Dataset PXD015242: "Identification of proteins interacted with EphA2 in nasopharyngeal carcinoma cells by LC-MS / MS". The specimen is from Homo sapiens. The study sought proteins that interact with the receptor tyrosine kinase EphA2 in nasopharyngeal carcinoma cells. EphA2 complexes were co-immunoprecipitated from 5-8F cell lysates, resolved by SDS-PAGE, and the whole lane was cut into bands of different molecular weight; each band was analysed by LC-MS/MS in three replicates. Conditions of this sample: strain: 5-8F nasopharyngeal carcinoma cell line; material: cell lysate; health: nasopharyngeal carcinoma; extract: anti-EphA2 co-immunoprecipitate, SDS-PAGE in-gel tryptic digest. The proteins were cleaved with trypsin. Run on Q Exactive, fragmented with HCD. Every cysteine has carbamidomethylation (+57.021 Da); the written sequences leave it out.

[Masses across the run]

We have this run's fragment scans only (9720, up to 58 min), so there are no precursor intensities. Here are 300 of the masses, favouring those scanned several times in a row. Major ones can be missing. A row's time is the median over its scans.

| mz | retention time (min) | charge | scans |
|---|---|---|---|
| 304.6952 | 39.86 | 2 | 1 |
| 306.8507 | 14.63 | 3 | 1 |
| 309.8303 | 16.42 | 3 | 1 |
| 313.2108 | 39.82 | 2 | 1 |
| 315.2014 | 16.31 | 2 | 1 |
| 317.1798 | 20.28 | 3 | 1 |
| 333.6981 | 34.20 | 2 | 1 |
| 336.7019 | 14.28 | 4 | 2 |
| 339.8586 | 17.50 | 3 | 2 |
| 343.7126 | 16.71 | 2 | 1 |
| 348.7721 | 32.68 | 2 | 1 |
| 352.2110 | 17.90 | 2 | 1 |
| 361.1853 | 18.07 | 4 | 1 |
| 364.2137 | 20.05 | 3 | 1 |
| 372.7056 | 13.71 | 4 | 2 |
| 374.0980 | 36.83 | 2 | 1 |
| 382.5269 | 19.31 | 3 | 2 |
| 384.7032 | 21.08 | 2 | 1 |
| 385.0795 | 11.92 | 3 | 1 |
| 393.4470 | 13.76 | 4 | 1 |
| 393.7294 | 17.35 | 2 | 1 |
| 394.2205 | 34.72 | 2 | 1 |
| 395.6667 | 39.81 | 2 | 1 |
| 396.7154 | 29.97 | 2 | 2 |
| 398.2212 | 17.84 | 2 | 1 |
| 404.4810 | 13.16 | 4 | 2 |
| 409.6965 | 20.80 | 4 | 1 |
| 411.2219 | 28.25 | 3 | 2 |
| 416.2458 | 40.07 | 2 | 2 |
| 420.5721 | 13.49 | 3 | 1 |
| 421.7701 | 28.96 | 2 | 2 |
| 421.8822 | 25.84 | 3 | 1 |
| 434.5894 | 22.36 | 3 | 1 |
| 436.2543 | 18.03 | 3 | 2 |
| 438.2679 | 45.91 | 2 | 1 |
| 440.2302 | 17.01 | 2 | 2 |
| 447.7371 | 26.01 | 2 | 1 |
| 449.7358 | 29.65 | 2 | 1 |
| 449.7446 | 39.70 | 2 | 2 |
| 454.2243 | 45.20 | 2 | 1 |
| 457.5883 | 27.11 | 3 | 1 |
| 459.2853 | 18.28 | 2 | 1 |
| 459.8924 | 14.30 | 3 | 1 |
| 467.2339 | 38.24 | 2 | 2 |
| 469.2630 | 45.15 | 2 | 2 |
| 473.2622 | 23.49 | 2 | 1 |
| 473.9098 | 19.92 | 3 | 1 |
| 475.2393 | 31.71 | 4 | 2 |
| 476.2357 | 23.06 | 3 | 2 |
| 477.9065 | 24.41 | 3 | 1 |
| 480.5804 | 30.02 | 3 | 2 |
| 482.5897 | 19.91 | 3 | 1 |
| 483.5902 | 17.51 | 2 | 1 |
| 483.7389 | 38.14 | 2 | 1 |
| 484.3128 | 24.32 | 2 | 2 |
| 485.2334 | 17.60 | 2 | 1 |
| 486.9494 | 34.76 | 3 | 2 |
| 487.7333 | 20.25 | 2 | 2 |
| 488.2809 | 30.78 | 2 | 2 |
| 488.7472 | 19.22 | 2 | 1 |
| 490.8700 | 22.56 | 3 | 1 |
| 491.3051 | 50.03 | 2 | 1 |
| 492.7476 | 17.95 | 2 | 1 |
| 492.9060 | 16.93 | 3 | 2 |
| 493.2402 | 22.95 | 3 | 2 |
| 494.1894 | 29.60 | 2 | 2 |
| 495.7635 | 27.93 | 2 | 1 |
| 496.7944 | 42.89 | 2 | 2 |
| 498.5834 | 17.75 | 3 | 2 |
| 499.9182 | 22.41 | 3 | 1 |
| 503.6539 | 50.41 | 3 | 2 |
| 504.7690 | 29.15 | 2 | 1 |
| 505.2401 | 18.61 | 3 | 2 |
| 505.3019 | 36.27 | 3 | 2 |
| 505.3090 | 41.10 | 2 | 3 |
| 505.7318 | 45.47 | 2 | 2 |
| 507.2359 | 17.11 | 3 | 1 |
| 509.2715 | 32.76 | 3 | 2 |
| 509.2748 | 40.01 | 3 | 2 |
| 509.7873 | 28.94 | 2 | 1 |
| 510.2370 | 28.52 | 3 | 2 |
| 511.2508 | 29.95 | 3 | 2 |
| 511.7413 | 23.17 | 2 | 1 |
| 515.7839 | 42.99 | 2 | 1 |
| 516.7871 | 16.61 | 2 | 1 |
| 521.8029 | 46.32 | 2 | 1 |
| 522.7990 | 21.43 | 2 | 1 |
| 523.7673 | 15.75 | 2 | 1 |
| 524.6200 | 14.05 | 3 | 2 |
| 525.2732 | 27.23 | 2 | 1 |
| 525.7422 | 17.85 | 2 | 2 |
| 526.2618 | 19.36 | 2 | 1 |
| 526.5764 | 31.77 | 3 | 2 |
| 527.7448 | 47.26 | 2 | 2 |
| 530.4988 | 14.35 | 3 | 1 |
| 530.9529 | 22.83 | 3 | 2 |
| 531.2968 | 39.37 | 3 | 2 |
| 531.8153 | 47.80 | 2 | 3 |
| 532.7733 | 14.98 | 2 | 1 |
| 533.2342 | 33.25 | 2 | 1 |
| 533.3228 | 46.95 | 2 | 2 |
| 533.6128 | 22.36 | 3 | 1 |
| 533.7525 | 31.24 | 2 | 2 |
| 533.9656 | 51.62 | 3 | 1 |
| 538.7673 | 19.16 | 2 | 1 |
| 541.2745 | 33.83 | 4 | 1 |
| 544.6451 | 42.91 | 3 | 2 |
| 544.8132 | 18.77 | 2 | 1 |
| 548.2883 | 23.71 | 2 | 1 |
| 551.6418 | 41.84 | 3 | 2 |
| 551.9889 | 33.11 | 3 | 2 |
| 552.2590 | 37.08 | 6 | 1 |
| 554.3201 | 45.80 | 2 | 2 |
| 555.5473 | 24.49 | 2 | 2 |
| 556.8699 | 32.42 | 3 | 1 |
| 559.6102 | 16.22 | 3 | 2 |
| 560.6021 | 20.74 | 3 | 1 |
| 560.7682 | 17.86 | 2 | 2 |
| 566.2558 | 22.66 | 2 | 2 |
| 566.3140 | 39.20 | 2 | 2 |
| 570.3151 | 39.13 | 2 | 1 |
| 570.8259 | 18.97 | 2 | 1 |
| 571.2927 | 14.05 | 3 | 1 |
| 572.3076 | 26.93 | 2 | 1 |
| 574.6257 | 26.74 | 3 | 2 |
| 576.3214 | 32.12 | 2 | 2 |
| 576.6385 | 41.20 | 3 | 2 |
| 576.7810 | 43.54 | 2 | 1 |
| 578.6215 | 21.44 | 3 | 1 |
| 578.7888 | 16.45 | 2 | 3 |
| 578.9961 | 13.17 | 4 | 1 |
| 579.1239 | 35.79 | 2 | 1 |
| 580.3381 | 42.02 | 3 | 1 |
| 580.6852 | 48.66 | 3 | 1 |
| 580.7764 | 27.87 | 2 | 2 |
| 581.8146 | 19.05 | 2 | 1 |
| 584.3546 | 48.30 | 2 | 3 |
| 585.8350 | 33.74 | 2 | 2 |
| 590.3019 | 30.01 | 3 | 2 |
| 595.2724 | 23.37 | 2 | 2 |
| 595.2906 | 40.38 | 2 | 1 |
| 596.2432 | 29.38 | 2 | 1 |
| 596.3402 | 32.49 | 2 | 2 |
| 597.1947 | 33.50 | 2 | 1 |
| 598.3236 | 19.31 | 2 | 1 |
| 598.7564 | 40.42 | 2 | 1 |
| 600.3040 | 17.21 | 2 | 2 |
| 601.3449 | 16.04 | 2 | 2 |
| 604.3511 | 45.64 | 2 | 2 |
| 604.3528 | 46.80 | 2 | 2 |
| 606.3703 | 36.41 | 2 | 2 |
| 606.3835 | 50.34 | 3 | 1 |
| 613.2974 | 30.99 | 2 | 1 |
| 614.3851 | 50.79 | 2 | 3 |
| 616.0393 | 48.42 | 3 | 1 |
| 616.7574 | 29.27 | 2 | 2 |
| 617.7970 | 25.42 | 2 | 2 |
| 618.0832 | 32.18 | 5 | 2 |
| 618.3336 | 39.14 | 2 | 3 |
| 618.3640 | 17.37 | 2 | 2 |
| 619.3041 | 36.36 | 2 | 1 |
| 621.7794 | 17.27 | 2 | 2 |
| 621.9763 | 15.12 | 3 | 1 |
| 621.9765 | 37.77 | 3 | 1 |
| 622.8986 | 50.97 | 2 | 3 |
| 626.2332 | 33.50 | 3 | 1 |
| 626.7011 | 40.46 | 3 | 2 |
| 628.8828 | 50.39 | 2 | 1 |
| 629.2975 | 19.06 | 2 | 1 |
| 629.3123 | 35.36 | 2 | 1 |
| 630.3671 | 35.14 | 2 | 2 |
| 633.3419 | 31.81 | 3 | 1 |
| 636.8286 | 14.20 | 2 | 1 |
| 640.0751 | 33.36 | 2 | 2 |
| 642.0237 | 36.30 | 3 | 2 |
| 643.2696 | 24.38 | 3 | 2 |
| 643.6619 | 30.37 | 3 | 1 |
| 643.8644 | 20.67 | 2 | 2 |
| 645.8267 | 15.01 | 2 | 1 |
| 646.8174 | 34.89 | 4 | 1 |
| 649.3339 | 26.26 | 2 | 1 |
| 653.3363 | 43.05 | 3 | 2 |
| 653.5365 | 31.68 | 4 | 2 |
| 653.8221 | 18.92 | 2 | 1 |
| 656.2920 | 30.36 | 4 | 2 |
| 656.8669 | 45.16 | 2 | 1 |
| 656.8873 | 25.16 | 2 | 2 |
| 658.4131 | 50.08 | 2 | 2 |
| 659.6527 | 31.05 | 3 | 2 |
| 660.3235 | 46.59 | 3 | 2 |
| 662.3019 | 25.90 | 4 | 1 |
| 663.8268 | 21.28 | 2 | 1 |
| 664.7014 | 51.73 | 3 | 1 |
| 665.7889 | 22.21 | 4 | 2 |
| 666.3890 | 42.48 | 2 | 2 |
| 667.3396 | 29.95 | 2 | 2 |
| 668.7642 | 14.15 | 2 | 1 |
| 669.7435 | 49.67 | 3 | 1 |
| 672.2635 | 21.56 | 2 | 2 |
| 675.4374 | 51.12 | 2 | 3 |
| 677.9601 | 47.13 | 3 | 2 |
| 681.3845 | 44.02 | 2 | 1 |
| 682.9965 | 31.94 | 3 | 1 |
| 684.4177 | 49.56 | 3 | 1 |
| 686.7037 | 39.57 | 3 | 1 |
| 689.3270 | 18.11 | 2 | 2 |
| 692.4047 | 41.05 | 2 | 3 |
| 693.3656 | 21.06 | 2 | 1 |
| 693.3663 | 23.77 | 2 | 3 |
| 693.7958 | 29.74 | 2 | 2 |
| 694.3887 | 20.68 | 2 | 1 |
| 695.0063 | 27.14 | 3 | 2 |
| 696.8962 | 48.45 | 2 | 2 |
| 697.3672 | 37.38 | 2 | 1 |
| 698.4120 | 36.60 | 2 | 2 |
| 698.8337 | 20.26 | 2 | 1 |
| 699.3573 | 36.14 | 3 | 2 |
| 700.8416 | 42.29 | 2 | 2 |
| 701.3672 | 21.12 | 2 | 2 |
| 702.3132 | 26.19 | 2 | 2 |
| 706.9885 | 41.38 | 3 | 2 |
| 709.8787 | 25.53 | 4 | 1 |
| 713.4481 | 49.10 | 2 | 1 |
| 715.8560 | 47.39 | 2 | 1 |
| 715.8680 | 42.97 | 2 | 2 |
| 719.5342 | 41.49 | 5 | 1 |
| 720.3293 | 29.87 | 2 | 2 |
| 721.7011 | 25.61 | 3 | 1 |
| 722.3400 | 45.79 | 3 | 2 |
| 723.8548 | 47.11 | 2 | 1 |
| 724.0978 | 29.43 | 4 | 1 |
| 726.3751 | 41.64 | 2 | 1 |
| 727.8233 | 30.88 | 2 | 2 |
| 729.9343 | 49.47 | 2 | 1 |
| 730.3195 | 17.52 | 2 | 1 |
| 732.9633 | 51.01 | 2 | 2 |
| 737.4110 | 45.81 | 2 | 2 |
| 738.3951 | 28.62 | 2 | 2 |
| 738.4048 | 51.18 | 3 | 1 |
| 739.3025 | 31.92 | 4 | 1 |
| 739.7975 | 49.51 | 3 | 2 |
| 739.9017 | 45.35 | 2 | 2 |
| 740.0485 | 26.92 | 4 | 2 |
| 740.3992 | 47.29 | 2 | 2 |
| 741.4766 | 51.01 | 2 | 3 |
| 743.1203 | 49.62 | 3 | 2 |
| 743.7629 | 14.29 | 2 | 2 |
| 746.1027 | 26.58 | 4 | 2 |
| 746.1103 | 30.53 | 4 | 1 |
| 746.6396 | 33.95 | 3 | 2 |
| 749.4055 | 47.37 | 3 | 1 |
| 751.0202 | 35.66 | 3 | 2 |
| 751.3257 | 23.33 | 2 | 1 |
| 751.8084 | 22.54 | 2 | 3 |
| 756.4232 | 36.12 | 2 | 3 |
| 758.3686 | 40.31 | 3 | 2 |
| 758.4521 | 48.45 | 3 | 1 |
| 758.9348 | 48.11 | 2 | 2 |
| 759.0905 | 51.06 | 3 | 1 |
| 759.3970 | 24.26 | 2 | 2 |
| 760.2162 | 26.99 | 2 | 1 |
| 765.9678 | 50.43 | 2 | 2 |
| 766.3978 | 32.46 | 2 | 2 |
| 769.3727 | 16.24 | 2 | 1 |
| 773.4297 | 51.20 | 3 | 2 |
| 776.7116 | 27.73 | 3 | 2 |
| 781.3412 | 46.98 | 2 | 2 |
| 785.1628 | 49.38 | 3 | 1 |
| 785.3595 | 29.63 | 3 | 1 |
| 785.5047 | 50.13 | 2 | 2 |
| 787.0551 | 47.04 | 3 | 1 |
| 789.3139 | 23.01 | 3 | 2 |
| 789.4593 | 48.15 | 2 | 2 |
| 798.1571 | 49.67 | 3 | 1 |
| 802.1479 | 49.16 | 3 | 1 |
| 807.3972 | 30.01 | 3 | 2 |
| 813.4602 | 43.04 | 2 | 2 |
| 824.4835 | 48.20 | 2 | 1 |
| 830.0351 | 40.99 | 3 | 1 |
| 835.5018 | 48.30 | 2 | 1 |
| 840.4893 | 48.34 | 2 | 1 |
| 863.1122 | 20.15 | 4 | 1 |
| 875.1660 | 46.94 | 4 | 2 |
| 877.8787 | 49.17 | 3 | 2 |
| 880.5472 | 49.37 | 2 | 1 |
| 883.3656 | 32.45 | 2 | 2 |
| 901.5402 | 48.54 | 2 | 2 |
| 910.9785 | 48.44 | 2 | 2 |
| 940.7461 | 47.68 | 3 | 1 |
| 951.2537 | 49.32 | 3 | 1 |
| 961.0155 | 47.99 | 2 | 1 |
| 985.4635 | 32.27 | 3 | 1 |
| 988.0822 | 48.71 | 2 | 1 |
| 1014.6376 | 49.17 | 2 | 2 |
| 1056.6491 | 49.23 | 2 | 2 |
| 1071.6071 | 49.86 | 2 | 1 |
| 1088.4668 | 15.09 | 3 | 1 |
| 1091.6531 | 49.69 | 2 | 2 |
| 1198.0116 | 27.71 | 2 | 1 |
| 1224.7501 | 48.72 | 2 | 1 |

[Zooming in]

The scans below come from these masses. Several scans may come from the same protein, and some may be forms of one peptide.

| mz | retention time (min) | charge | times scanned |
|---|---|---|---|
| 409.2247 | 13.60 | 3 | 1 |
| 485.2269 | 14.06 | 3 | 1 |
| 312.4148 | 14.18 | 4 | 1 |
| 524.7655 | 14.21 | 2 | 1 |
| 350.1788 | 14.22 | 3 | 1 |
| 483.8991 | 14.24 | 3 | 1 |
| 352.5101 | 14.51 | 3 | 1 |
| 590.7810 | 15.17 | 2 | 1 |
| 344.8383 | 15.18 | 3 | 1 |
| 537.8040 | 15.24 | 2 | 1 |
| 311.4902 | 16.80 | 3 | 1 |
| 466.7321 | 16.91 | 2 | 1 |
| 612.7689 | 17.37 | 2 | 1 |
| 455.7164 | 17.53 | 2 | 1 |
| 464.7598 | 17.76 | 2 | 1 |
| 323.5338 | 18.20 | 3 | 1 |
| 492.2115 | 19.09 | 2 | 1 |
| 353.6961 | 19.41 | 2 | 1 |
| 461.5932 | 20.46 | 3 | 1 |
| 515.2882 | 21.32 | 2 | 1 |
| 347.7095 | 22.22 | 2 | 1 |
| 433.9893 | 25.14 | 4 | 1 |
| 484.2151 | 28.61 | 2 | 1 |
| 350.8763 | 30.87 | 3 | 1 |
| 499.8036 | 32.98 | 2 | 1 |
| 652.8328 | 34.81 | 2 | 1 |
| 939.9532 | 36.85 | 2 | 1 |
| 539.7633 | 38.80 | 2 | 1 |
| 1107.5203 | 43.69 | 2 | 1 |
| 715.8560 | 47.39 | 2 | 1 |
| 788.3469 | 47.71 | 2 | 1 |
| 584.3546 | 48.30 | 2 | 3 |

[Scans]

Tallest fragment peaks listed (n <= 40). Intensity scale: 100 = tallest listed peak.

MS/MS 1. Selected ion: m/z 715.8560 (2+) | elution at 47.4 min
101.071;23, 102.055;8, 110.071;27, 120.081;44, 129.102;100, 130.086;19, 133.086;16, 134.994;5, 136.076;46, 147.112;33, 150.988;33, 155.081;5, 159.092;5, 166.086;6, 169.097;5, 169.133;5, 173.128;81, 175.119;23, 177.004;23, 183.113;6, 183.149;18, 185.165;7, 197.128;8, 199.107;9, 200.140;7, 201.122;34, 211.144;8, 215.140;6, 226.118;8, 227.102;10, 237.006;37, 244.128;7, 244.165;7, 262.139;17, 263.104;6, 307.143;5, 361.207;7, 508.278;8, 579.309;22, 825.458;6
Likeliest peptide: unidentified

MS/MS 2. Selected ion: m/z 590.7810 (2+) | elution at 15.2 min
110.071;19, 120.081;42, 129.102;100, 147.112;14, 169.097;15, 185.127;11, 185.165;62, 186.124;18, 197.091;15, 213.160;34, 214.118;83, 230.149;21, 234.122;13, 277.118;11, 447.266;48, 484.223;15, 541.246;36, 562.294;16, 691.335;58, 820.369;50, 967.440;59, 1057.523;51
Likeliest peptide: none found

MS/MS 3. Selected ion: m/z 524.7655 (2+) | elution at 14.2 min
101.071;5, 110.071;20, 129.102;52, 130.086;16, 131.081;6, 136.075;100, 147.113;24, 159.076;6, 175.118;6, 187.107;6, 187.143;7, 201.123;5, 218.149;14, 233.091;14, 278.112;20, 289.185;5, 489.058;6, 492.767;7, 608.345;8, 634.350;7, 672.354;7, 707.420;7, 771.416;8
Likeliest peptide: YNVM(ox)HVAAK [0.99]
Source protein: Ankyrin repeat and LEM domain-containing protein 2 (ANKLE2, Q86XL3)
Identified fragments:
101.071;5 [none], 110.071;20 [imm H], 129.102;52 [y1-H2O], 130.086;16 [y1-NH3], 131.081;6 [none], 136.075;100 [imm Y], 147.113;24 [y1], 159.076;6 [none], 175.118;6 [none], 187.107;6 [none], 187.143;7 [none], 201.123;5 [y2-NH3], 218.149;14 [y2], 233.091;14 [none], 278.112;20 [b2], 289.185;5 [y3], 489.058;6 [none], 492.767;7 [p-CH4SO++], 608.345;8 [y6-CH4SO], 634.350;7 [none], 672.354;7 [y6], 707.420;7 [y7-CH4SO], 771.416;8 [y7]

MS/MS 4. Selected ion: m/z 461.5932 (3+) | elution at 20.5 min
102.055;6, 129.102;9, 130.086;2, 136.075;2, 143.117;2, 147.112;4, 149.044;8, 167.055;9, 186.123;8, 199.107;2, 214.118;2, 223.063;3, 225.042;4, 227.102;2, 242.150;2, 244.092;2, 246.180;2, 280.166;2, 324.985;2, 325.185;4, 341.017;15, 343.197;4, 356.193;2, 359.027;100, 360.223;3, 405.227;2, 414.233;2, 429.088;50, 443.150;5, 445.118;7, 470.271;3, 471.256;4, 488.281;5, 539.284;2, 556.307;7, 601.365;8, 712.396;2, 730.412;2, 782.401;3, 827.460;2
Likeliest peptide: KLSASSPRMLHR [0.65]; TLSAAARRSFFR [0.05]
The evidence is split between these peptides.
Source protein: Zinc finger MYND domain-containing protein 11 (ZMYND11, Q15326), if the peptide is right
Identified fragments for the first candidate:
102.055;6 [none], 129.102;9 [none], 130.086;2 [none], 136.075;2 [none], 143.117;2 [none], 147.112;4 [none], 149.044;8 [none], 167.055;9 [none], 186.123;8 [none], 199.107;2 [none], 214.118;2 [none], 223.063;3 [none], 225.042;4 [none], 227.102;2 [none], 242.150;2 [none], 244.092;2 [none], 246.180;2 [none], 280.166;2 [none], 324.985;2 [none], 325.185;4 [none], 341.017;15 [none], 343.197;4 [none], 356.193;2 [none], 359.027;100 [none], 360.223;3 [none], 405.227;2 [y6++], 414.233;2 [b8++], 429.088;50 [none], 443.150;5 [none], 445.118;7 [none], 470.271;3 [none], 471.256;4 [none], 488.281;5 [none], 539.284;2 [none], 556.307;7 [y4], 601.365;8 [none], 712.396;2 [y5], 730.412;2 [none], 782.401;3 [none], 827.460;2 [b8]

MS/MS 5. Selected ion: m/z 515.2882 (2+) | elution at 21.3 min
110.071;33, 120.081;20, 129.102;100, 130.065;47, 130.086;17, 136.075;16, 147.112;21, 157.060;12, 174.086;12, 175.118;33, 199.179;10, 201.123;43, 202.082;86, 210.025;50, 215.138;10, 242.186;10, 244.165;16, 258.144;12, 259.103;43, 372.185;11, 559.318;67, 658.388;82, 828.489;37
Likeliest peptide: none found

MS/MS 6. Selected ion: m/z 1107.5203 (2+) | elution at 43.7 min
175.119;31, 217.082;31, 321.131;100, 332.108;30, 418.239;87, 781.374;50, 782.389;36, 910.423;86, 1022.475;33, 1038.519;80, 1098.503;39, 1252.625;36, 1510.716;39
Likeliest peptide: unknown

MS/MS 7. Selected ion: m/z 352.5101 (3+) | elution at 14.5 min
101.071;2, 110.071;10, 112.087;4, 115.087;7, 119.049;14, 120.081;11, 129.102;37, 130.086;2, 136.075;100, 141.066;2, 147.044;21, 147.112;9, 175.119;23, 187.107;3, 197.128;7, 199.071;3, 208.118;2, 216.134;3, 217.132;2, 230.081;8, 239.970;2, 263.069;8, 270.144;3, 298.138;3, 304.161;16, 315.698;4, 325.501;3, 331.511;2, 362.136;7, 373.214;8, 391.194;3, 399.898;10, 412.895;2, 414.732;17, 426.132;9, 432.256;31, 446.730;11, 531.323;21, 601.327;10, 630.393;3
Likeliest peptide: YM(ox)DVVKER [0.99]
Source protein: ATP-dependent RNA helicase DDX24 (DDX24, Q9GZR7)
Identified fragments:
101.071;2 [none], 110.071;10 [none], 112.087;4 [imm R-NH3], 115.087;7 [none], 119.049;14 [none], 120.081;11 [none], 129.102;37 [none], 130.086;2 [none], 136.075;100 [imm Y], 141.066;2 [none], 147.044;21 [none], 147.112;9 [none], 175.119;23 [y1], 187.107;3 [none], 197.128;7 [none], 199.071;3 [none], 208.118;2 [y3-NH3++], 216.134;3 [none], 217.132;2 [none], 230.081;8 [none], 239.970;2 [none], 263.069;8 [M(ox)D internal], 270.144;3 [none], 298.138;3 [none], 304.161;16 [y2], 315.698;4 [y5++], 325.501;3 [none], 331.511;2 [none], 362.136;7 [b3-CH4SO], 373.214;8 [y6++], 391.194;3 [none], 399.898;10 [none], 412.895;2 [none], 414.732;17 [y7-CH4SO++], 426.132;9 [b3], 432.256;31 [y3], 446.730;11 [y7++], 531.323;21 [y4], 601.327;10 [none], 630.393;3 [y5]

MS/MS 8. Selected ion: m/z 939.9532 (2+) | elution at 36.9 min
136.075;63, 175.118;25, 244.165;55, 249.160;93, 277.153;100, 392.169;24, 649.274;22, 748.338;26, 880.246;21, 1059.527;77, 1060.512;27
Likeliest peptide: YLIGSGDNPTIVQEGCR [0.90]
Source protein: Ankyrin repeat and LEM domain-containing protein 2 (ANKLE2, Q86XL3)
Identified fragments:
136.075;63 [imm Y], 175.118;25 [y1], 244.165;55 [none], 249.160;93 [a2], 277.153;100 [b2], 392.169;24 [y3], 649.274;22 [y5], 748.338;26 [y6], 880.246;21 [none], 1059.527;77 [y9], 1060.512;27 [none]

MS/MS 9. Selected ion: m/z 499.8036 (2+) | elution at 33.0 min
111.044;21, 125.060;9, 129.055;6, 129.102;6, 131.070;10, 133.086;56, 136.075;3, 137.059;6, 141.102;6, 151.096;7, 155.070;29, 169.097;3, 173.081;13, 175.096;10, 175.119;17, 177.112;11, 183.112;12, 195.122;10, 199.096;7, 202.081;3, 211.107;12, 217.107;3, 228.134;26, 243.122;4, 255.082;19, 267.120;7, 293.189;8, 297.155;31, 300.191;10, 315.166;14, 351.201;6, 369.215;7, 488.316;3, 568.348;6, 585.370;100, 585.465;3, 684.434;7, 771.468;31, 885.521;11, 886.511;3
Likeliest peptide: LNSVPSILR [0.99]
Source protein: Serine/threonine-protein phosphatase 4 regulatory subunit 3B (PPP4R3B, Q5MIZ7)
Identified fragments:
111.044;21 [none], 125.060;9 [none], 129.055;6 [none], 129.102;6 [none], 131.070;10 [none], 133.086;56 [none], 136.075;3 [none], 137.059;6 [none], 141.102;6 [none], 151.096;7 [none], 155.070;29 [none], 169.097;3 [none], 173.081;13 [none], 175.096;10 [none], 175.119;17 [y1], 177.112;11 [none], 183.112;12 [none], 195.122;10 [none], 199.096;7 [none], 202.081;3 [NS internal], 211.107;12 [b2-NH3], 217.107;3 [none], 228.134;26 [b2], 243.122;4 [none], 255.082;19 [none], 267.120;7 [none], 293.189;8 [y5++], 297.155;31 [b3-H2O], 300.191;10 [none], 315.166;14 [b3], 351.201;6 [none], 369.215;7 [none], 488.316;3 [y4], 568.348;6 [y5-NH3], 585.370;100 [y5], 585.465;3 [none], 684.434;7 [y6], 771.468;31 [y7], 885.521;11 [y8], 886.511;3 [none]

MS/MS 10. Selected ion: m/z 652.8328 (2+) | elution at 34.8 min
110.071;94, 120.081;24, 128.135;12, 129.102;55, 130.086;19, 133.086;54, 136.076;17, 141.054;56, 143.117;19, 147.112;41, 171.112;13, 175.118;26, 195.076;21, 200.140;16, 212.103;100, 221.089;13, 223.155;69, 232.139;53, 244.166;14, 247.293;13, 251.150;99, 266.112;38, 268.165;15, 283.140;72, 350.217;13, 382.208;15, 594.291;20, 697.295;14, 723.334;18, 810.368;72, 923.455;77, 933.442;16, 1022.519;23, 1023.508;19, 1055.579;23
Likeliest peptide: NPAVLSAASFDGR [0.99]
Source protein: Protein transport protein Sec31A (SEC31A, O94979)
Identified fragments:
110.071;94 [none], 120.081;24 [imm F], 128.135;12 [none], 129.102;55 [none], 130.086;19 [none], 133.086;54 [none], 136.076;17 [none], 141.054;56 [none], 143.117;19 [AV-CO internal], 147.112;41 [none], 171.112;13 [AV internal], 175.118;26 [y1], 195.076;21 [b2-NH3], 200.140;16 [none], 212.103;100 [b2], 221.089;13 [none], 223.155;69 [none], 232.139;53 [y2], 244.166;14 [none], 247.293;13 [none], 251.150;99 [none], 266.112;38 [b3-NH3], 268.165;15 [PAV internal], 283.140;72 [b3], 350.217;13 [none], 382.208;15 [b4], 594.291;20 [none], 697.295;14 [none], 723.334;18 [y7], 810.368;72 [y8], 923.455;77 [y9], 933.442;16 [none], 1022.519;23 [y10], 1023.508;19 [none], 1055.579;23 [none]

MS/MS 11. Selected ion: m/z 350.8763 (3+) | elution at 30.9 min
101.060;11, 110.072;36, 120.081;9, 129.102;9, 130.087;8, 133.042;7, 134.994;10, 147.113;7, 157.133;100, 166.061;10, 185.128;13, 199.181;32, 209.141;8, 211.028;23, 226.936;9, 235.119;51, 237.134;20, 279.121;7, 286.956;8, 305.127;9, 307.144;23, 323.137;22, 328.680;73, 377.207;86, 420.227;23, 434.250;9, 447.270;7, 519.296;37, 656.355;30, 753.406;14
Likeliest peptide: ALLPHVLCK [0.99]
Source protein: Heterogeneous nuclear ribonucleoprotein U-like protein 2 (HNRNPUL2, Q1KMD3)
Identified fragments:
101.060;11 [none], 110.072;36 [imm H], 120.081;9 [none], 129.102;9 [y1-H2O], 130.087;8 [y1-NH3], 133.042;7 [imm C(cam)], 134.994;10 [none], 147.113;7 [y1], 157.133;100 [a2], 166.061;10 [none], 185.128;13 [b2], 199.181;32 [none], 209.141;8 [HV-CO internal], 211.028;23 [none], 226.936;9 [none], 235.119;51 [PH internal], 237.134;20 [HV internal], 279.121;7 [none], 286.956;8 [none], 305.127;9 [none], 307.144;23 [y2], 323.137;22 [none], 328.680;73 [y5++], 377.207;86 [y6++], 420.227;23 [y3], 434.250;9 [none], 447.270;7 [LPHV internal], 519.296;37 [y4], 656.355;30 [y5], 753.406;14 [y6]

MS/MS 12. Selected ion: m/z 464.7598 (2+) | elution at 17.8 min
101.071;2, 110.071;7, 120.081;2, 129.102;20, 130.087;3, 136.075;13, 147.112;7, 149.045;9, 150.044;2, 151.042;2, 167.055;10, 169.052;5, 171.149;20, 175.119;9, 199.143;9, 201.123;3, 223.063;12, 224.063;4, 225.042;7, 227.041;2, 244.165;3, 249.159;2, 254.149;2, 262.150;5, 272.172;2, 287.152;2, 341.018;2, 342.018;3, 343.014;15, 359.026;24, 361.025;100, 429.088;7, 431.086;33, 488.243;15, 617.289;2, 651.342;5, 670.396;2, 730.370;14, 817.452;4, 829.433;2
Likeliest peptide: not identified

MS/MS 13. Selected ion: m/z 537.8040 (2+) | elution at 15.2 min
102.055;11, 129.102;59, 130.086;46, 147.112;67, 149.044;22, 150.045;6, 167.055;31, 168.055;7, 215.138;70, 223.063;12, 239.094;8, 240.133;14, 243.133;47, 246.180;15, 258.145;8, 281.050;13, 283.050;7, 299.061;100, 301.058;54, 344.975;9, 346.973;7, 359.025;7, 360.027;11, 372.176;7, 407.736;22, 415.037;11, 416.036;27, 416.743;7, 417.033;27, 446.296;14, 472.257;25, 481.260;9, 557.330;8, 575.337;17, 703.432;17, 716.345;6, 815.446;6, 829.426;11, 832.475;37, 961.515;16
Likeliest peptide: LEEKESLVK [0.99]
Source protein: Protein CIP2A (CIP2A, Q8TCG1)
Identified fragments:
102.055;11 [imm E], 129.102;59 [y1-H2O], 130.086;46 [y1-NH3], 147.112;67 [y1], 149.044;22 [none], 150.045;6 [none], 167.055;31 [none], 168.055;7 [none], 215.138;70 [a2], 223.063;12 [none], 239.094;8 [none], 240.133;14 [EK-H2O internal], 243.133;47 [b2], 246.180;15 [y2], 258.145;8 [EK internal], 281.050;13 [none], 283.050;7 [none], 299.061;100 [none], 301.058;54 [none], 344.975;9 [none], 346.973;7 [none], 359.025;7 [none], 360.027;11 [none], 372.176;7 [b3], 407.736;22 [y7-H2O++], 415.037;11 [none], 416.036;27 [none], 416.743;7 [y7++], 417.033;27 [none], 446.296;14 [y4], 472.257;25 [y8-H2O++], 481.260;9 [y8++], 557.330;8 [y5-H2O], 575.337;17 [y5], 703.432;17 [y6], 716.345;6 [b6], 815.446;6 [y7-NH3], 829.426;11 [b7], 832.475;37 [y7], 961.515;16 [y8]

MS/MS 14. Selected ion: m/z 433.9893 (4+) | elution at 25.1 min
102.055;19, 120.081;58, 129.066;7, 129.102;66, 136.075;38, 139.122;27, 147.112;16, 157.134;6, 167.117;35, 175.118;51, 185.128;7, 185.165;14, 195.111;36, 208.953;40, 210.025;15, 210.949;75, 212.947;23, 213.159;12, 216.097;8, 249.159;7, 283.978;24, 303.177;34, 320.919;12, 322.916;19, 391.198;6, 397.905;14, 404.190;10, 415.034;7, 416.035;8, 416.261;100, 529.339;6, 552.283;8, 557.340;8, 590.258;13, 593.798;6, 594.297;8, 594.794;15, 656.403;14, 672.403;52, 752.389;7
Likeliest peptide: KQM(ox)ADTGKLNTLLQR [0.99]
Source protein: Heterogeneous nuclear ribonucleoprotein U (HNRNPU, Q00839)
Identified fragments:
102.055;19 [none], 120.081;58 [b2-H2O++], 129.066;7 [none], 129.102;66 [none], 136.075;38 [none], 139.122;27 [none], 147.112;16 [none], 157.134;6 [none], 167.117;35 [none], 175.118;51 [y1], 185.128;7 [none], 185.165;14 [none], 195.111;36 [none], 208.953;40 [none], 210.025;15 [none], 210.949;75 [none], 212.947;23 [none], 213.159;12 [none], 216.097;8 [none], 249.159;7 [none], 283.978;24 [none], 303.177;34 [y2], 320.919;12 [none], 322.916;19 [none], 391.198;6 [none], 397.905;14 [none], 404.190;10 [b3], 415.034;7 [none], 416.035;8 [none], 416.261;100 [y3], 529.339;6 [y4], 552.283;8 [b10++], 557.340;8 [none], 590.258;13 [b5], 593.798;6 [b11-H2O++], 594.297;8 [b11-NH3++], 594.794;15 [none], 656.403;14 [none], 672.403;52 [none], 752.389;7 [none]

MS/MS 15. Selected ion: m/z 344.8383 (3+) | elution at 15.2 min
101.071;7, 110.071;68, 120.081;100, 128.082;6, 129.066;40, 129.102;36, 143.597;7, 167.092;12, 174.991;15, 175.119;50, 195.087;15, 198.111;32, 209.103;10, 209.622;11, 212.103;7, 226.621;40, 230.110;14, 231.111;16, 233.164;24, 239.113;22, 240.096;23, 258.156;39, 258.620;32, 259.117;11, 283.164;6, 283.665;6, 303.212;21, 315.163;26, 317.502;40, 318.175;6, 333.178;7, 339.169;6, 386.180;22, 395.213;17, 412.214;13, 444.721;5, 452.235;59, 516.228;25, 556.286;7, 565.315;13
Likeliest peptide: QQFLGHM(ox)R [0.98]
Source protein: Aspartyl/asparaginyl beta-hydroxylase (ASPH, Q12797)
Identified fragments:
101.071;7 [a1], 110.071;68 [imm H], 120.081;100 [imm F], 128.082;6 [none], 129.066;40 [none], 129.102;36 [none], 143.597;7 [none], 167.092;12 [GH-CO internal], 174.991;15 [none], 175.119;50 [y1], 195.087;15 [GH internal], 198.111;32 [y3-CH4SO++], 209.103;10 [none], 209.622;11 [none], 212.103;7 [none], 226.621;40 [y4-CH4SO++], 230.110;14 [y3++], 231.111;16 [none], 233.164;24 [none], 239.113;22 [b2-H2O], 240.096;23 [b2-NH3], 258.156;39 [y2-CH4SO], 258.620;32 [y4++], 259.117;11 [none], 283.164;6 [y5-CH4SO++], 283.665;6 [none], 303.212;21 [none], 315.163;26 [y5++], 317.502;40 [none], 318.175;6 [none], 333.178;7 [none], 339.169;6 [none], 386.180;22 [b3-H2O], 395.213;17 [y3-CH4SO], 412.214;13 [none], 444.721;5 [none], 452.235;59 [y4-CH4SO], 516.228;25 [y4], 556.286;7 [b5-H2O], 565.315;13 [y5-CH4SO]

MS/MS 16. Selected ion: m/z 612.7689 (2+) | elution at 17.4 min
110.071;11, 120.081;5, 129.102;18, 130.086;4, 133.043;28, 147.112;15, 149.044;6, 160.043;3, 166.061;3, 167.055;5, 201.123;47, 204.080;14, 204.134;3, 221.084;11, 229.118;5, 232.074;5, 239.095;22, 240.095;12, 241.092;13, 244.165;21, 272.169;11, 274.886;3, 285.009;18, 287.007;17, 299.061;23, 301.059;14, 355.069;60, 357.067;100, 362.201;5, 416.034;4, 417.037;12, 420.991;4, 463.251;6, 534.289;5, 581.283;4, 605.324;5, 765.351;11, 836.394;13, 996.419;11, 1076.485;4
Likeliest peptide: DICACAATGTGK [0.99]
Source protein: Probable ATP-dependent RNA helicase DDX27 (DDX27, Q96GQ7)
Identified fragments:
110.071;11 [none], 120.081;5 [none], 129.102;18 [y1-H2O], 130.086;4 [y1-NH3], 133.043;28 [imm C(cam)], 147.112;15 [y1], 149.044;6 [none], 160.043;3 [none], 166.061;3 [none], 167.055;5 [none], 201.123;47 [a2], 204.080;14 [none], 204.134;3 [y2], 221.084;11 [none], 229.118;5 [b2], 232.074;5 [none], 239.095;22 [none], 240.095;12 [none], 241.092;13 [none], 244.165;21 [none], 272.169;11 [none], 274.886;3 [none], 285.009;18 [none], 287.007;17 [none], 299.061;23 [none], 301.059;14 [none], 355.069;60 [none], 357.067;100 [none], 362.201;5 [y4], 416.034;4 [none], 417.037;12 [none], 420.991;4 [none], 463.251;6 [y5], 534.289;5 [y6], 581.283;4 [none], 605.324;5 [y7], 765.351;11 [y8], 836.394;13 [y9], 996.419;11 [y10], 1076.485;4 [none]

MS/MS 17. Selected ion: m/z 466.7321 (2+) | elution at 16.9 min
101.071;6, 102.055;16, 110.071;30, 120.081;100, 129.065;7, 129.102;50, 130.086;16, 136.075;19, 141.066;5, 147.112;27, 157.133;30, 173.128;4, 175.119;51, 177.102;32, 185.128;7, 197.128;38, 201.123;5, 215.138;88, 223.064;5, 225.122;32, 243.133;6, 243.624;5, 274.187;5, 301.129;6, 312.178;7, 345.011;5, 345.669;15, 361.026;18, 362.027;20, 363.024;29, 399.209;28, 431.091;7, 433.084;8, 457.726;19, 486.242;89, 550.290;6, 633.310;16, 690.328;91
Likeliest peptide: ELGFSSHR [0.99]
Source protein: RNA cytidine acetyltransferase (NAT10, Q9H0A0)
Identified fragments:
101.071;6 [none], 102.055;16 [a1], 110.071;30 [imm H], 120.081;100 [imm F], 129.065;7 [none], 129.102;50 [none], 130.086;16 [none], 136.075;19 [none], 141.066;5 [none], 147.112;27 [none], 157.133;30 [none], 173.128;4 [none], 175.119;51 [y1], 177.102;32 [none], 185.128;7 [none], 197.128;38 [none], 201.123;5 [none], 215.138;88 [a2], 223.064;5 [none], 225.122;32 [b2-H2O], 243.133;6 [b2], 243.624;5 [y4++], 274.187;5 [none], 301.129;6 [none], 312.178;7 [y2], 345.011;5 [none], 345.669;15 [y6++], 361.026;18 [none], 362.027;20 [none], 363.024;29 [none], 399.209;28 [y3], 431.091;7 [none], 433.084;8 [none], 457.726;19 [p-H2O++], 486.242;89 [y4], 550.290;6 [none], 633.310;16 [y5], 690.328;91 [y6]

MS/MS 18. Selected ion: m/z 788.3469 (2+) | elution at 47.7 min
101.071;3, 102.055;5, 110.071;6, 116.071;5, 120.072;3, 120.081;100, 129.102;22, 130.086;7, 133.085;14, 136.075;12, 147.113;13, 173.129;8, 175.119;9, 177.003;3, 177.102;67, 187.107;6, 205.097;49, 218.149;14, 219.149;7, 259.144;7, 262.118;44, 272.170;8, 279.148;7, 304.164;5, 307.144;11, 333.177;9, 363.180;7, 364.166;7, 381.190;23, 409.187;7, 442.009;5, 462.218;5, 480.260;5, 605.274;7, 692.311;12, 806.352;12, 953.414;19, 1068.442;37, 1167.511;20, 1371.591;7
Likeliest peptide: GFGFVDFNSE(me)EDAK [0.85]
Source protein: Nucleolin (NCL, P19338)
Identified fragments:
101.071;3 [none], 102.055;5 [imm E], 110.071;6 [none], 116.071;5 [none], 120.072;3 [none], 120.081;100 [imm F], 129.102;22 [y1-H2O], 130.086;7 [y1-NH3], 133.085;14 [none], 136.075;12 [none], 147.113;13 [y1], 173.129;8 [none], 175.119;9 [none], 177.003;3 [none], 177.102;67 [a2], 187.107;6 [none], 205.097;49 [b2], 218.149;14 [y2], 219.149;7 [none], 259.144;7 [none], 262.118;44 [b3], 272.170;8 [none], 279.148;7 [none], 304.164;5 [GFV internal], 307.144;11 [none], 333.177;9 [y3], 363.180;7 [none], 364.166;7 [none], 381.190;23 [a4], 409.187;7 [b4], 442.009;5 [none], 462.218;5 [y4], 480.260;5 [none], 605.274;7 [y5], 692.311;12 [y6], 806.352;12 [y7], 953.414;19 [y8], 1068.442;37 [y9], 1167.511;20 [y10], 1371.591;7 [y12]

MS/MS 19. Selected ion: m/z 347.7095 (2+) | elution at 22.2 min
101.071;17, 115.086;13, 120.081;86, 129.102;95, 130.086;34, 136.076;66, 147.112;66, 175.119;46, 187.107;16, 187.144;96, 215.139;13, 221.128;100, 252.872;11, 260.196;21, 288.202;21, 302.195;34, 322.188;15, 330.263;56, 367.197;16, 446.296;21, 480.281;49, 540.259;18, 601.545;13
Likeliest peptide: not identified

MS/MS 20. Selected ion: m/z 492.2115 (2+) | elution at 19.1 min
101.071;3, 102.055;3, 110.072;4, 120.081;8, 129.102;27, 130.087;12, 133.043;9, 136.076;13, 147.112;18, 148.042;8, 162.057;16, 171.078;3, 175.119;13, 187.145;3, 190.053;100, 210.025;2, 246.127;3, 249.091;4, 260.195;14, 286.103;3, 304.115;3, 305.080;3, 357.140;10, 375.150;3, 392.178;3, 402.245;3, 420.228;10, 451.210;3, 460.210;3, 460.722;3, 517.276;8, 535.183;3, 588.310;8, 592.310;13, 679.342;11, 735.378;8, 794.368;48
Likeliest peptide: (ac)-M(ox)DSTACLK [0.99]
Source protein: Protein CIP2A (CIP2A, Q8TCG1)
Identified fragments:
101.071;3 [none], 102.055;3 [none], 110.072;4 [none], 120.081;8 [none], 129.102;27 [y1-H2O], 130.087;12 [y1-NH3], 133.043;9 [imm C(cam)], 136.076;13 [none], 147.112;18 [y1], 148.042;8 [none], 162.057;16 [a1], 171.078;3 [none], 175.119;13 [none], 187.145;3 [none], 190.053;100 [b1], 210.025;2 [none], 246.127;3 [none], 249.091;4 [none], 260.195;14 [y2], 286.103;3 [DST-H2O internal], 304.115;3 [DST internal], 305.080;3 [b2], 357.140;10 [none], 375.150;3 [DSTA internal], 392.178;3 [none], 402.245;3 [none], 420.228;10 [y3], 451.210;3 [none], 460.210;3 [p-CH4SO++], 460.722;3 [none], 517.276;8 [none], 535.183;3 [none], 588.310;8 [none], 592.310;13 [y5], 679.342;11 [y6], 735.378;8 [none], 794.368;48 [y7]

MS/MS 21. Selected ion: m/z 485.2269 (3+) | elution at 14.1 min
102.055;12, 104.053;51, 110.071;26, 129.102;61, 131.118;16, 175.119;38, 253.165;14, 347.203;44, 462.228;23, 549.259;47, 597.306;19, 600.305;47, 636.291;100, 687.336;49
Likeliest peptide: LRSQDSMSSDTAR [0.99]
Source protein: DNA replication licensing factor MCM3 (MCM3, P25205)
Identified fragments:
102.055;12 [none], 104.053;51 [imm M], 110.071;26 [none], 129.102;61 [none], 131.118;16 [none], 175.119;38 [y1], 253.165;14 [b2-NH3], 347.203;44 [y3], 462.228;23 [y4], 549.259;47 [y5], 597.306;19 [none], 600.305;47 [b5], 636.291;100 [y6], 687.336;49 [b6]

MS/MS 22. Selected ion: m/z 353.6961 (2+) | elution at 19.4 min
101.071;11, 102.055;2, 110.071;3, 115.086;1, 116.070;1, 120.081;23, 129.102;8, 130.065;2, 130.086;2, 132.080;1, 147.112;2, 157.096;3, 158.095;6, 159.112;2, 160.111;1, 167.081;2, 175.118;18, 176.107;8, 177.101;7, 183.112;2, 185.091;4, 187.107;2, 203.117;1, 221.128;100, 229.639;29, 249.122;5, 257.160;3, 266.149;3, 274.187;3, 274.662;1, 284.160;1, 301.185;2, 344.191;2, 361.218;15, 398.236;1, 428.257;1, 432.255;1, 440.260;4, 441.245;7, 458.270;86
Likeliest peptide: none found

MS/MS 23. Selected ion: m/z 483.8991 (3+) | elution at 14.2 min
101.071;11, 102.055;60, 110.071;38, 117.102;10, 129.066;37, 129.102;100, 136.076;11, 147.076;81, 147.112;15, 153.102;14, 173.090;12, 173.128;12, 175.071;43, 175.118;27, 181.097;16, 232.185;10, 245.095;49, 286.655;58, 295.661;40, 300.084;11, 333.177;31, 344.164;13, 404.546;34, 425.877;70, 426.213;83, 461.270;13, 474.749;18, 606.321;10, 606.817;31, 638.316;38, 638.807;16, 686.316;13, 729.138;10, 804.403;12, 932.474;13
Likeliest peptide: SSPM(ox)VQVDEKGEK [0.99]
Source protein: La-related protein 4 (LARP4, Q71RC2)
Identified fragments:
101.071;11 [imm Q], 102.055;60 [imm E], 110.071;38 [none], 117.102;10 [none], 129.066;37 [none], 129.102;100 [y1-H2O], 136.076;11 [none], 147.076;81 [a2], 147.112;15 [y1], 153.102;14 [none], 173.090;12 [none], 173.128;12 [none], 175.071;43 [b2], 175.118;27 [none], 181.097;16 [none], 232.185;10 [none], 245.095;49 [none], 286.655;58 [y5-H2O++], 295.661;40 [y5++], 300.084;11 [none], 333.177;31 [y3], 344.164;13 [y6-H2O++], 404.546;34 [none], 425.877;70 [y11+++], 426.213;83 [y11+++ M+1], 461.270;13 [y4], 474.749;18 [none], 606.321;10 [none], 606.817;31 [none], 638.316;38 [y11++], 638.807;16 [none], 686.316;13 [PM(ox)VQVD internal], 729.138;10 [none], 804.403;12 [y7], 932.474;13 [y8]

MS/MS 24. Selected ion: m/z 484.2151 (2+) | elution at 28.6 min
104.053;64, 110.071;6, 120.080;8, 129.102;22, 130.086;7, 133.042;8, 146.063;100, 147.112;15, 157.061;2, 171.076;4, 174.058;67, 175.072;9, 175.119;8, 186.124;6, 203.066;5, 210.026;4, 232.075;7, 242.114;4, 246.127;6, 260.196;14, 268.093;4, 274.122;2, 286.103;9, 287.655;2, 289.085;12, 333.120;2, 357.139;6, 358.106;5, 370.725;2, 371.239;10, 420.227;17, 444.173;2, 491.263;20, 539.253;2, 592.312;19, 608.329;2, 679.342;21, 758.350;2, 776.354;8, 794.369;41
Compared with scan 20, this peptide measures about 15.99 Da lighter. The peaks in common include that scan's y1, y2, y3, y5, y6 and y7. Moved by the same mass: scan 20's b1 to 174.058, b2 to 289.085.
Likeliest peptide: (ac)-MDSTACLK [0.99]
Source protein: Protein CIP2A (CIP2A, Q8TCG1)
Identified fragments:
104.053;64 [imm M], 110.071;6 [none], 120.080;8 [none], 129.102;22 [y1-H2O], 130.086;7 [y1-NH3], 133.042;8 [imm C(cam)], 146.063;100 [a1], 147.112;15 [y1], 157.061;2 [none], 171.076;4 [none], 174.058;67 [b1], 175.072;9 [DS-CO internal], 175.119;8 [none], 186.124;6 [none], 203.066;5 [DS internal], 210.026;4 [none], 232.075;7 [AC internal], 242.114;4 [none], 246.127;6 [CL-CO internal], 260.196;14 [y2], 268.093;4 [none], 274.122;2 [CL internal], 286.103;9 [none], 287.655;2 [y5-H2O++], 289.085;12 [b2], 333.120;2 [TAC internal], 357.139;6 [none], 358.106;5 [b3-H2O], 370.725;2 [none], 371.239;10 [none], 420.227;17 [y3], 444.173;2 [none], 491.263;20 [y4], 539.253;2 [none], 592.312;19 [y5], 608.329;2 [none], 679.342;21 [y6], 758.350;2 [none], 776.354;8 [y7-H2O], 794.369;41 [y7]

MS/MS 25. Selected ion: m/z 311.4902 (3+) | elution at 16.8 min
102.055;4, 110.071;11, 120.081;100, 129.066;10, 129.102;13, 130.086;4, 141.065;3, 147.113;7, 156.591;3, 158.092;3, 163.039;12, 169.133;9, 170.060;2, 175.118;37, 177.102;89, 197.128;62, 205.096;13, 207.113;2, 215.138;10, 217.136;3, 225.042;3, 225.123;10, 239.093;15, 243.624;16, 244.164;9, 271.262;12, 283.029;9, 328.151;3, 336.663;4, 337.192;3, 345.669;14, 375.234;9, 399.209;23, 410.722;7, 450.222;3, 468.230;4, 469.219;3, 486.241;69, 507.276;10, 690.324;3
The same neutral mass as scan 17, at another charge and at about the same time. Shared peaks include scan 17's y1, y3, y4, y4++, y6 and y6++.
Likeliest peptide: ELGFSSHR [0.99]
Source protein: RNA cytidine acetyltransferase (NAT10, Q9H0A0)
Identified fragments:
102.055;4 [a1], 110.071;11 [imm H], 120.081;100 [imm F], 129.066;10 [none], 129.102;13 [none], 130.086;4 [none], 141.065;3 [none], 147.113;7 [none], 156.591;3 [y2++], 158.092;3 [y1-NH3], 163.039;12 [none], 169.133;9 [none], 170.060;2 [none], 175.118;37 [y1], 177.102;89 [GF-CO internal], 197.128;62 [none], 205.096;13 [GF internal], 207.113;2 [none], 215.138;10 [a2], 217.136;3 [none], 225.042;3 [none], 225.123;10 [b2-H2O], 239.093;15 [none], 243.624;16 [y4++], 244.164;9 [none], 271.262;12 [none], 283.029;9 [none], 328.151;3 [none], 336.663;4 [y6-H2O++], 337.192;3 [none], 345.669;14 [y6++], 375.234;9 [none], 399.209;23 [y3], 410.722;7 [none], 450.222;3 [none], 468.230;4 [y4-H2O], 469.219;3 [y4-NH3], 486.241;69 [y4], 507.276;10 [none], 690.324;3 [y6]

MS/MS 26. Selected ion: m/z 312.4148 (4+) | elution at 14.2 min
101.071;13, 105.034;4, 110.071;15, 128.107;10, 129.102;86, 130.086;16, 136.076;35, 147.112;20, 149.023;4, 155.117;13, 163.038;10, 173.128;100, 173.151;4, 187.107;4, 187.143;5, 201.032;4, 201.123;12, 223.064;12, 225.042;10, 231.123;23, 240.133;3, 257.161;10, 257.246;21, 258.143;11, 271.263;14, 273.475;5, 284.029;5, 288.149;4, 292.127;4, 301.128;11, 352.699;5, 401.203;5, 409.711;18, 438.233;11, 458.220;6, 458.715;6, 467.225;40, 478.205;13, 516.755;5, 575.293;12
Likeliest peptide: ITVDDKHYQK [0.99]
Source protein: Alpha-S2-casein (CSN1S2, P02663, Bos taurus), a common contaminant
Identified fragments:
101.071;13 [imm Q], 105.034;4 [none], 110.071;15 [imm H], 128.107;10 [none], 129.102;86 [y1-H2O], 130.086;16 [y1-NH3], 136.076;35 [imm Y], 147.112;20 [y1], 149.023;4 [none], 155.117;13 [none], 163.038;10 [none], 173.128;100 [none], 173.151;4 [none], 187.107;4 [none], 187.143;5 [a2], 201.032;4 [none], 201.123;12 [none], 223.064;12 [none], 225.042;10 [none], 231.123;23 [none], 240.133;3 [none], 257.161;10 [y2-H2O], 257.246;21 [none], 258.143;11 [y2-NH3], 271.263;14 [none], 273.475;5 [y6+++], 284.029;5 [none], 288.149;4 [y4++], 292.127;4 [none], 301.128;11 [none], 352.699;5 [none], 401.203;5 [y6-NH3++], 409.711;18 [y6++], 438.233;11 [y3], 458.220;6 [y7-H2O++], 458.715;6 [y7-NH3++], 467.225;40 [y7++], 478.205;13 [none], 516.755;5 [y8++], 575.293;12 [y4]

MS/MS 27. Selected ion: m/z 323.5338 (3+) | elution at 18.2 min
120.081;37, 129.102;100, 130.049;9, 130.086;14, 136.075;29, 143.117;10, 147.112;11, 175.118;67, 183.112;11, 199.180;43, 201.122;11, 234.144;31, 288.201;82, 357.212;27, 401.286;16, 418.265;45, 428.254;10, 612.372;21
Likeliest peptide: LKDPNIIR [0.95]
Source protein: Epithelial discoidin domain-containing receptor 1 (DDR1, Q08345)
Identified fragments:
120.081;37 [none], 129.102;100 [none], 130.049;9 [none], 130.086;14 [none], 136.075;29 [none], 143.117;10 [none], 147.112;11 [none], 175.118;67 [y1], 183.112;11 [none], 199.180;43 [none], 201.122;11 [none], 234.144;31 [none], 288.201;82 [y2], 357.212;27 [b3], 401.286;16 [y3], 418.265;45 [none], 428.254;10 [y7++], 612.372;21 [none]

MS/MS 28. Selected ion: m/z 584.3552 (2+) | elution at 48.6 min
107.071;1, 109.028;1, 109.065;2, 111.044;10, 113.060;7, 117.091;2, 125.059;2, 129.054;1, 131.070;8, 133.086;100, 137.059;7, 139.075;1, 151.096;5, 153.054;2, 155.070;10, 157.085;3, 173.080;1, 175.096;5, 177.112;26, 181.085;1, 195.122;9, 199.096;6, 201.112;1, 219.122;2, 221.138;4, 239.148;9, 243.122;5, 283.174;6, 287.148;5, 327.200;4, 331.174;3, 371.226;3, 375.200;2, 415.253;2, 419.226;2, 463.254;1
Likeliest peptide: no confident match

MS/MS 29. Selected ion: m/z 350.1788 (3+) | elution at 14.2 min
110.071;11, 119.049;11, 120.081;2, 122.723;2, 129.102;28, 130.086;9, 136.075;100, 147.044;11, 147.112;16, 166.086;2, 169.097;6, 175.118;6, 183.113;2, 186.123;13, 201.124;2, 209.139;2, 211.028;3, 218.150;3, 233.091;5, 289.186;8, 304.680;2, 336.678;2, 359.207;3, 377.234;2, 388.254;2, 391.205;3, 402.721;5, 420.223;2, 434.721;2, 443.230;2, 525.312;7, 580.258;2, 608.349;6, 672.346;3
Same neutral mass as scan 3, in a different charge state and at about the same time. Recurring here: that scan's y1, y2, y3 and y6.
Likeliest peptide: YNVM(ox)HVAAK [0.99]
Source protein: Ankyrin repeat and LEM domain-containing protein 2 (ANKLE2, Q86XL3)
Identified fragments:
110.071;11 [imm H], 119.049;11 [none], 120.081;2 [none], 122.723;2 [none], 129.102;28 [y1-H2O], 130.086;9 [y1-NH3], 136.075;100 [imm Y], 147.044;11 [none], 147.112;16 [y1], 166.086;2 [none], 169.097;6 [none], 175.118;6 [none], 183.113;2 [none], 186.123;13 [none], 201.124;2 [y2-NH3], 209.139;2 [none], 211.028;3 [none], 218.150;3 [y2], 233.091;5 [none], 289.186;8 [y3], 304.680;2 [y6-CH4SO++], 336.678;2 [y6++], 359.207;3 [none], 377.234;2 [none], 388.254;2 [y4], 391.205;3 [none], 402.721;5 [none], 420.223;2 [none], 434.721;2 [y8-NH3++], 443.230;2 [y8++], 525.312;7 [y5], 580.258;2 [none], 608.349;6 [y6-CH4SO], 672.346;3 [y6]

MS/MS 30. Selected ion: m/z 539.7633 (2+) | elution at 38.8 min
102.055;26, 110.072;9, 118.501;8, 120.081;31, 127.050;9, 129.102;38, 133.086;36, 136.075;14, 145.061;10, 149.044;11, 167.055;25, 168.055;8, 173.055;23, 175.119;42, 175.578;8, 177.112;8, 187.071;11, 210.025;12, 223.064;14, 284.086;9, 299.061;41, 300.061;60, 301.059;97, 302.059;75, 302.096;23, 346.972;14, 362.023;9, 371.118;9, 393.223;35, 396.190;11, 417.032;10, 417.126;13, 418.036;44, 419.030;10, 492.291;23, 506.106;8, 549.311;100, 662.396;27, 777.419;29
Likeliest peptide: unknown

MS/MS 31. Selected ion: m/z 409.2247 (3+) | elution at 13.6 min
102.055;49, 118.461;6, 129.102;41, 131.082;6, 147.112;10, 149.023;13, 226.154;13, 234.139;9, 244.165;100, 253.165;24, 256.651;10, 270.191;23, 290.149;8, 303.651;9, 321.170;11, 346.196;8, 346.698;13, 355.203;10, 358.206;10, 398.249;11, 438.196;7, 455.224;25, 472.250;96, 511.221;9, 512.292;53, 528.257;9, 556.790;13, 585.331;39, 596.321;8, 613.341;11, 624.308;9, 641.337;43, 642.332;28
Likeliest peptide: IRQNEINNPK [0.99]
Source protein: Splicing factor 3A subunit 1 (SF3A1, Q15459)
Identified fragments:
102.055;49 [imm E], 118.461;6 [none], 129.102;41 [y1-H2O], 131.082;6 [none], 147.112;10 [y1], 149.023;13 [none], 226.154;13 [y2-H2O], 234.139;9 [none], 244.165;100 [y2], 253.165;24 [b2-NH3], 256.651;10 [b4++], 270.191;23 [b2], 290.149;8 [none], 303.651;9 [none], 321.170;11 [b5++], 346.196;8 [none], 346.698;13 [none], 355.203;10 [none], 358.206;10 [y3], 398.249;11 [b3], 438.196;7 [none], 455.224;25 [y4-NH3], 472.250;96 [y4], 511.221;9 [none], 512.292;53 [b4], 528.257;9 [none], 556.790;13 [y9++], 585.331;39 [y5], 596.321;8 [none], 613.341;11 [a5], 624.308;9 [b5-NH3], 641.337;43 [b5], 642.332;28 [none]

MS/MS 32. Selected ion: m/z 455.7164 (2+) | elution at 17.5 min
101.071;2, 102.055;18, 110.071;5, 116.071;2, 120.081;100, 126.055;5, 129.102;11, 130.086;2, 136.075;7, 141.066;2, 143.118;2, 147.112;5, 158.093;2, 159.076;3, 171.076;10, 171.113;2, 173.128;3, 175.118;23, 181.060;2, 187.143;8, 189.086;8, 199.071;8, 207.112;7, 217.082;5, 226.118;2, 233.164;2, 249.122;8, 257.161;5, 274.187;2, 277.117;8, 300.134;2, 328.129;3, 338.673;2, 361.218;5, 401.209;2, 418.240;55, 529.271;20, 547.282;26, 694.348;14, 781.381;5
Likeliest peptide: unassigned

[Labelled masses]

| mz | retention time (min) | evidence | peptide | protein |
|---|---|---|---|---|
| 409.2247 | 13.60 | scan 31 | IRQNEINNPK | SF3A1 |
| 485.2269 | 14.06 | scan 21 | LRSQDSMSSDTAR | MCM3 |
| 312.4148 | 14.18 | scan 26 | ITVDDKHYQK | CSN1S2 of Bos taurus, a contaminant |
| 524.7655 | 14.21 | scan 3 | YNVM(ox)HVAAK | ANKLE2 |
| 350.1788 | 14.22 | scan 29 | YNVM(ox)HVAAK | ANKLE2 |
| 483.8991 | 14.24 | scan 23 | SSPM(ox)VQVDEKGEK | LARP4 |
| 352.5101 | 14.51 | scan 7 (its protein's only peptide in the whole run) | YM(ox)DVVKER | DDX24 (rests on one peptide) |
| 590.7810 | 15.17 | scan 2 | unknown | - |
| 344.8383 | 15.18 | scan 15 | QQFLGHM(ox)R | ASPH |
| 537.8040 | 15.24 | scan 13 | LEEKESLVK | CIP2A |
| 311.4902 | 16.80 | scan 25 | ELGFSSHR | NAT10 |
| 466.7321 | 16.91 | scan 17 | ELGFSSHR | NAT10 |
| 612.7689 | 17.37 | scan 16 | DICACAATGTGK | DDX27 |
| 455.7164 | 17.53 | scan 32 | unknown | - |
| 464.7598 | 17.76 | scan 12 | unknown | - |
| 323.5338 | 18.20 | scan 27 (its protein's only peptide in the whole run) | LKDPNIIR | DDR1 (rests on one peptide) |
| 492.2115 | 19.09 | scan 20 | (ac)-M(ox)DSTACLK | CIP2A |
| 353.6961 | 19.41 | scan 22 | unknown | - |
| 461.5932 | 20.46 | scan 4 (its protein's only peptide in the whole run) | KLSASSPRMLHR (uncertain) | ZMYND11, if the peptide is right (rests on one peptide) |
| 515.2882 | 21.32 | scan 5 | unknown | - |
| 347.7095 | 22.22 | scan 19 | unknown | - |
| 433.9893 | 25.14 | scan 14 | KQM(ox)ADTGKLNTLLQR | HNRNPU |
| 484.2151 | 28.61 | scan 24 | (ac)-MDSTACLK | CIP2A |
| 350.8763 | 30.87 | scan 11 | ALLPHVLCK | HNRNPUL2 |
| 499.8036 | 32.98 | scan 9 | LNSVPSILR | PPP4R3B |
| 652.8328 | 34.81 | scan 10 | NPAVLSAASFDGR | SEC31A |
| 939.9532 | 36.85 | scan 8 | YLIGSGDNPTIVQEGCR | ANKLE2 |
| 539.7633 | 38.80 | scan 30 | unknown | - |
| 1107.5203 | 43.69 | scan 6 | unknown | - |
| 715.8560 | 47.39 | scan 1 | unknown | - |
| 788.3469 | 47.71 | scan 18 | GFGFVDFNSE(me)EDAK | NCL |
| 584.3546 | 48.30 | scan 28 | unknown | - |

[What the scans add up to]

- Scans 3, 8 and 29: 2 peptides of Ankyrin repeat and LEM domain-containing protein 2 (ANKLE2, Q86XL3). These scans cover residues 335-360 of its 938 residues.
- Scans 13, 20 and 24: 2 peptides of Protein CIP2A (CIP2A, Q8TCG1). These scans cover residues 1-8 and 864-872 of its 905 residues.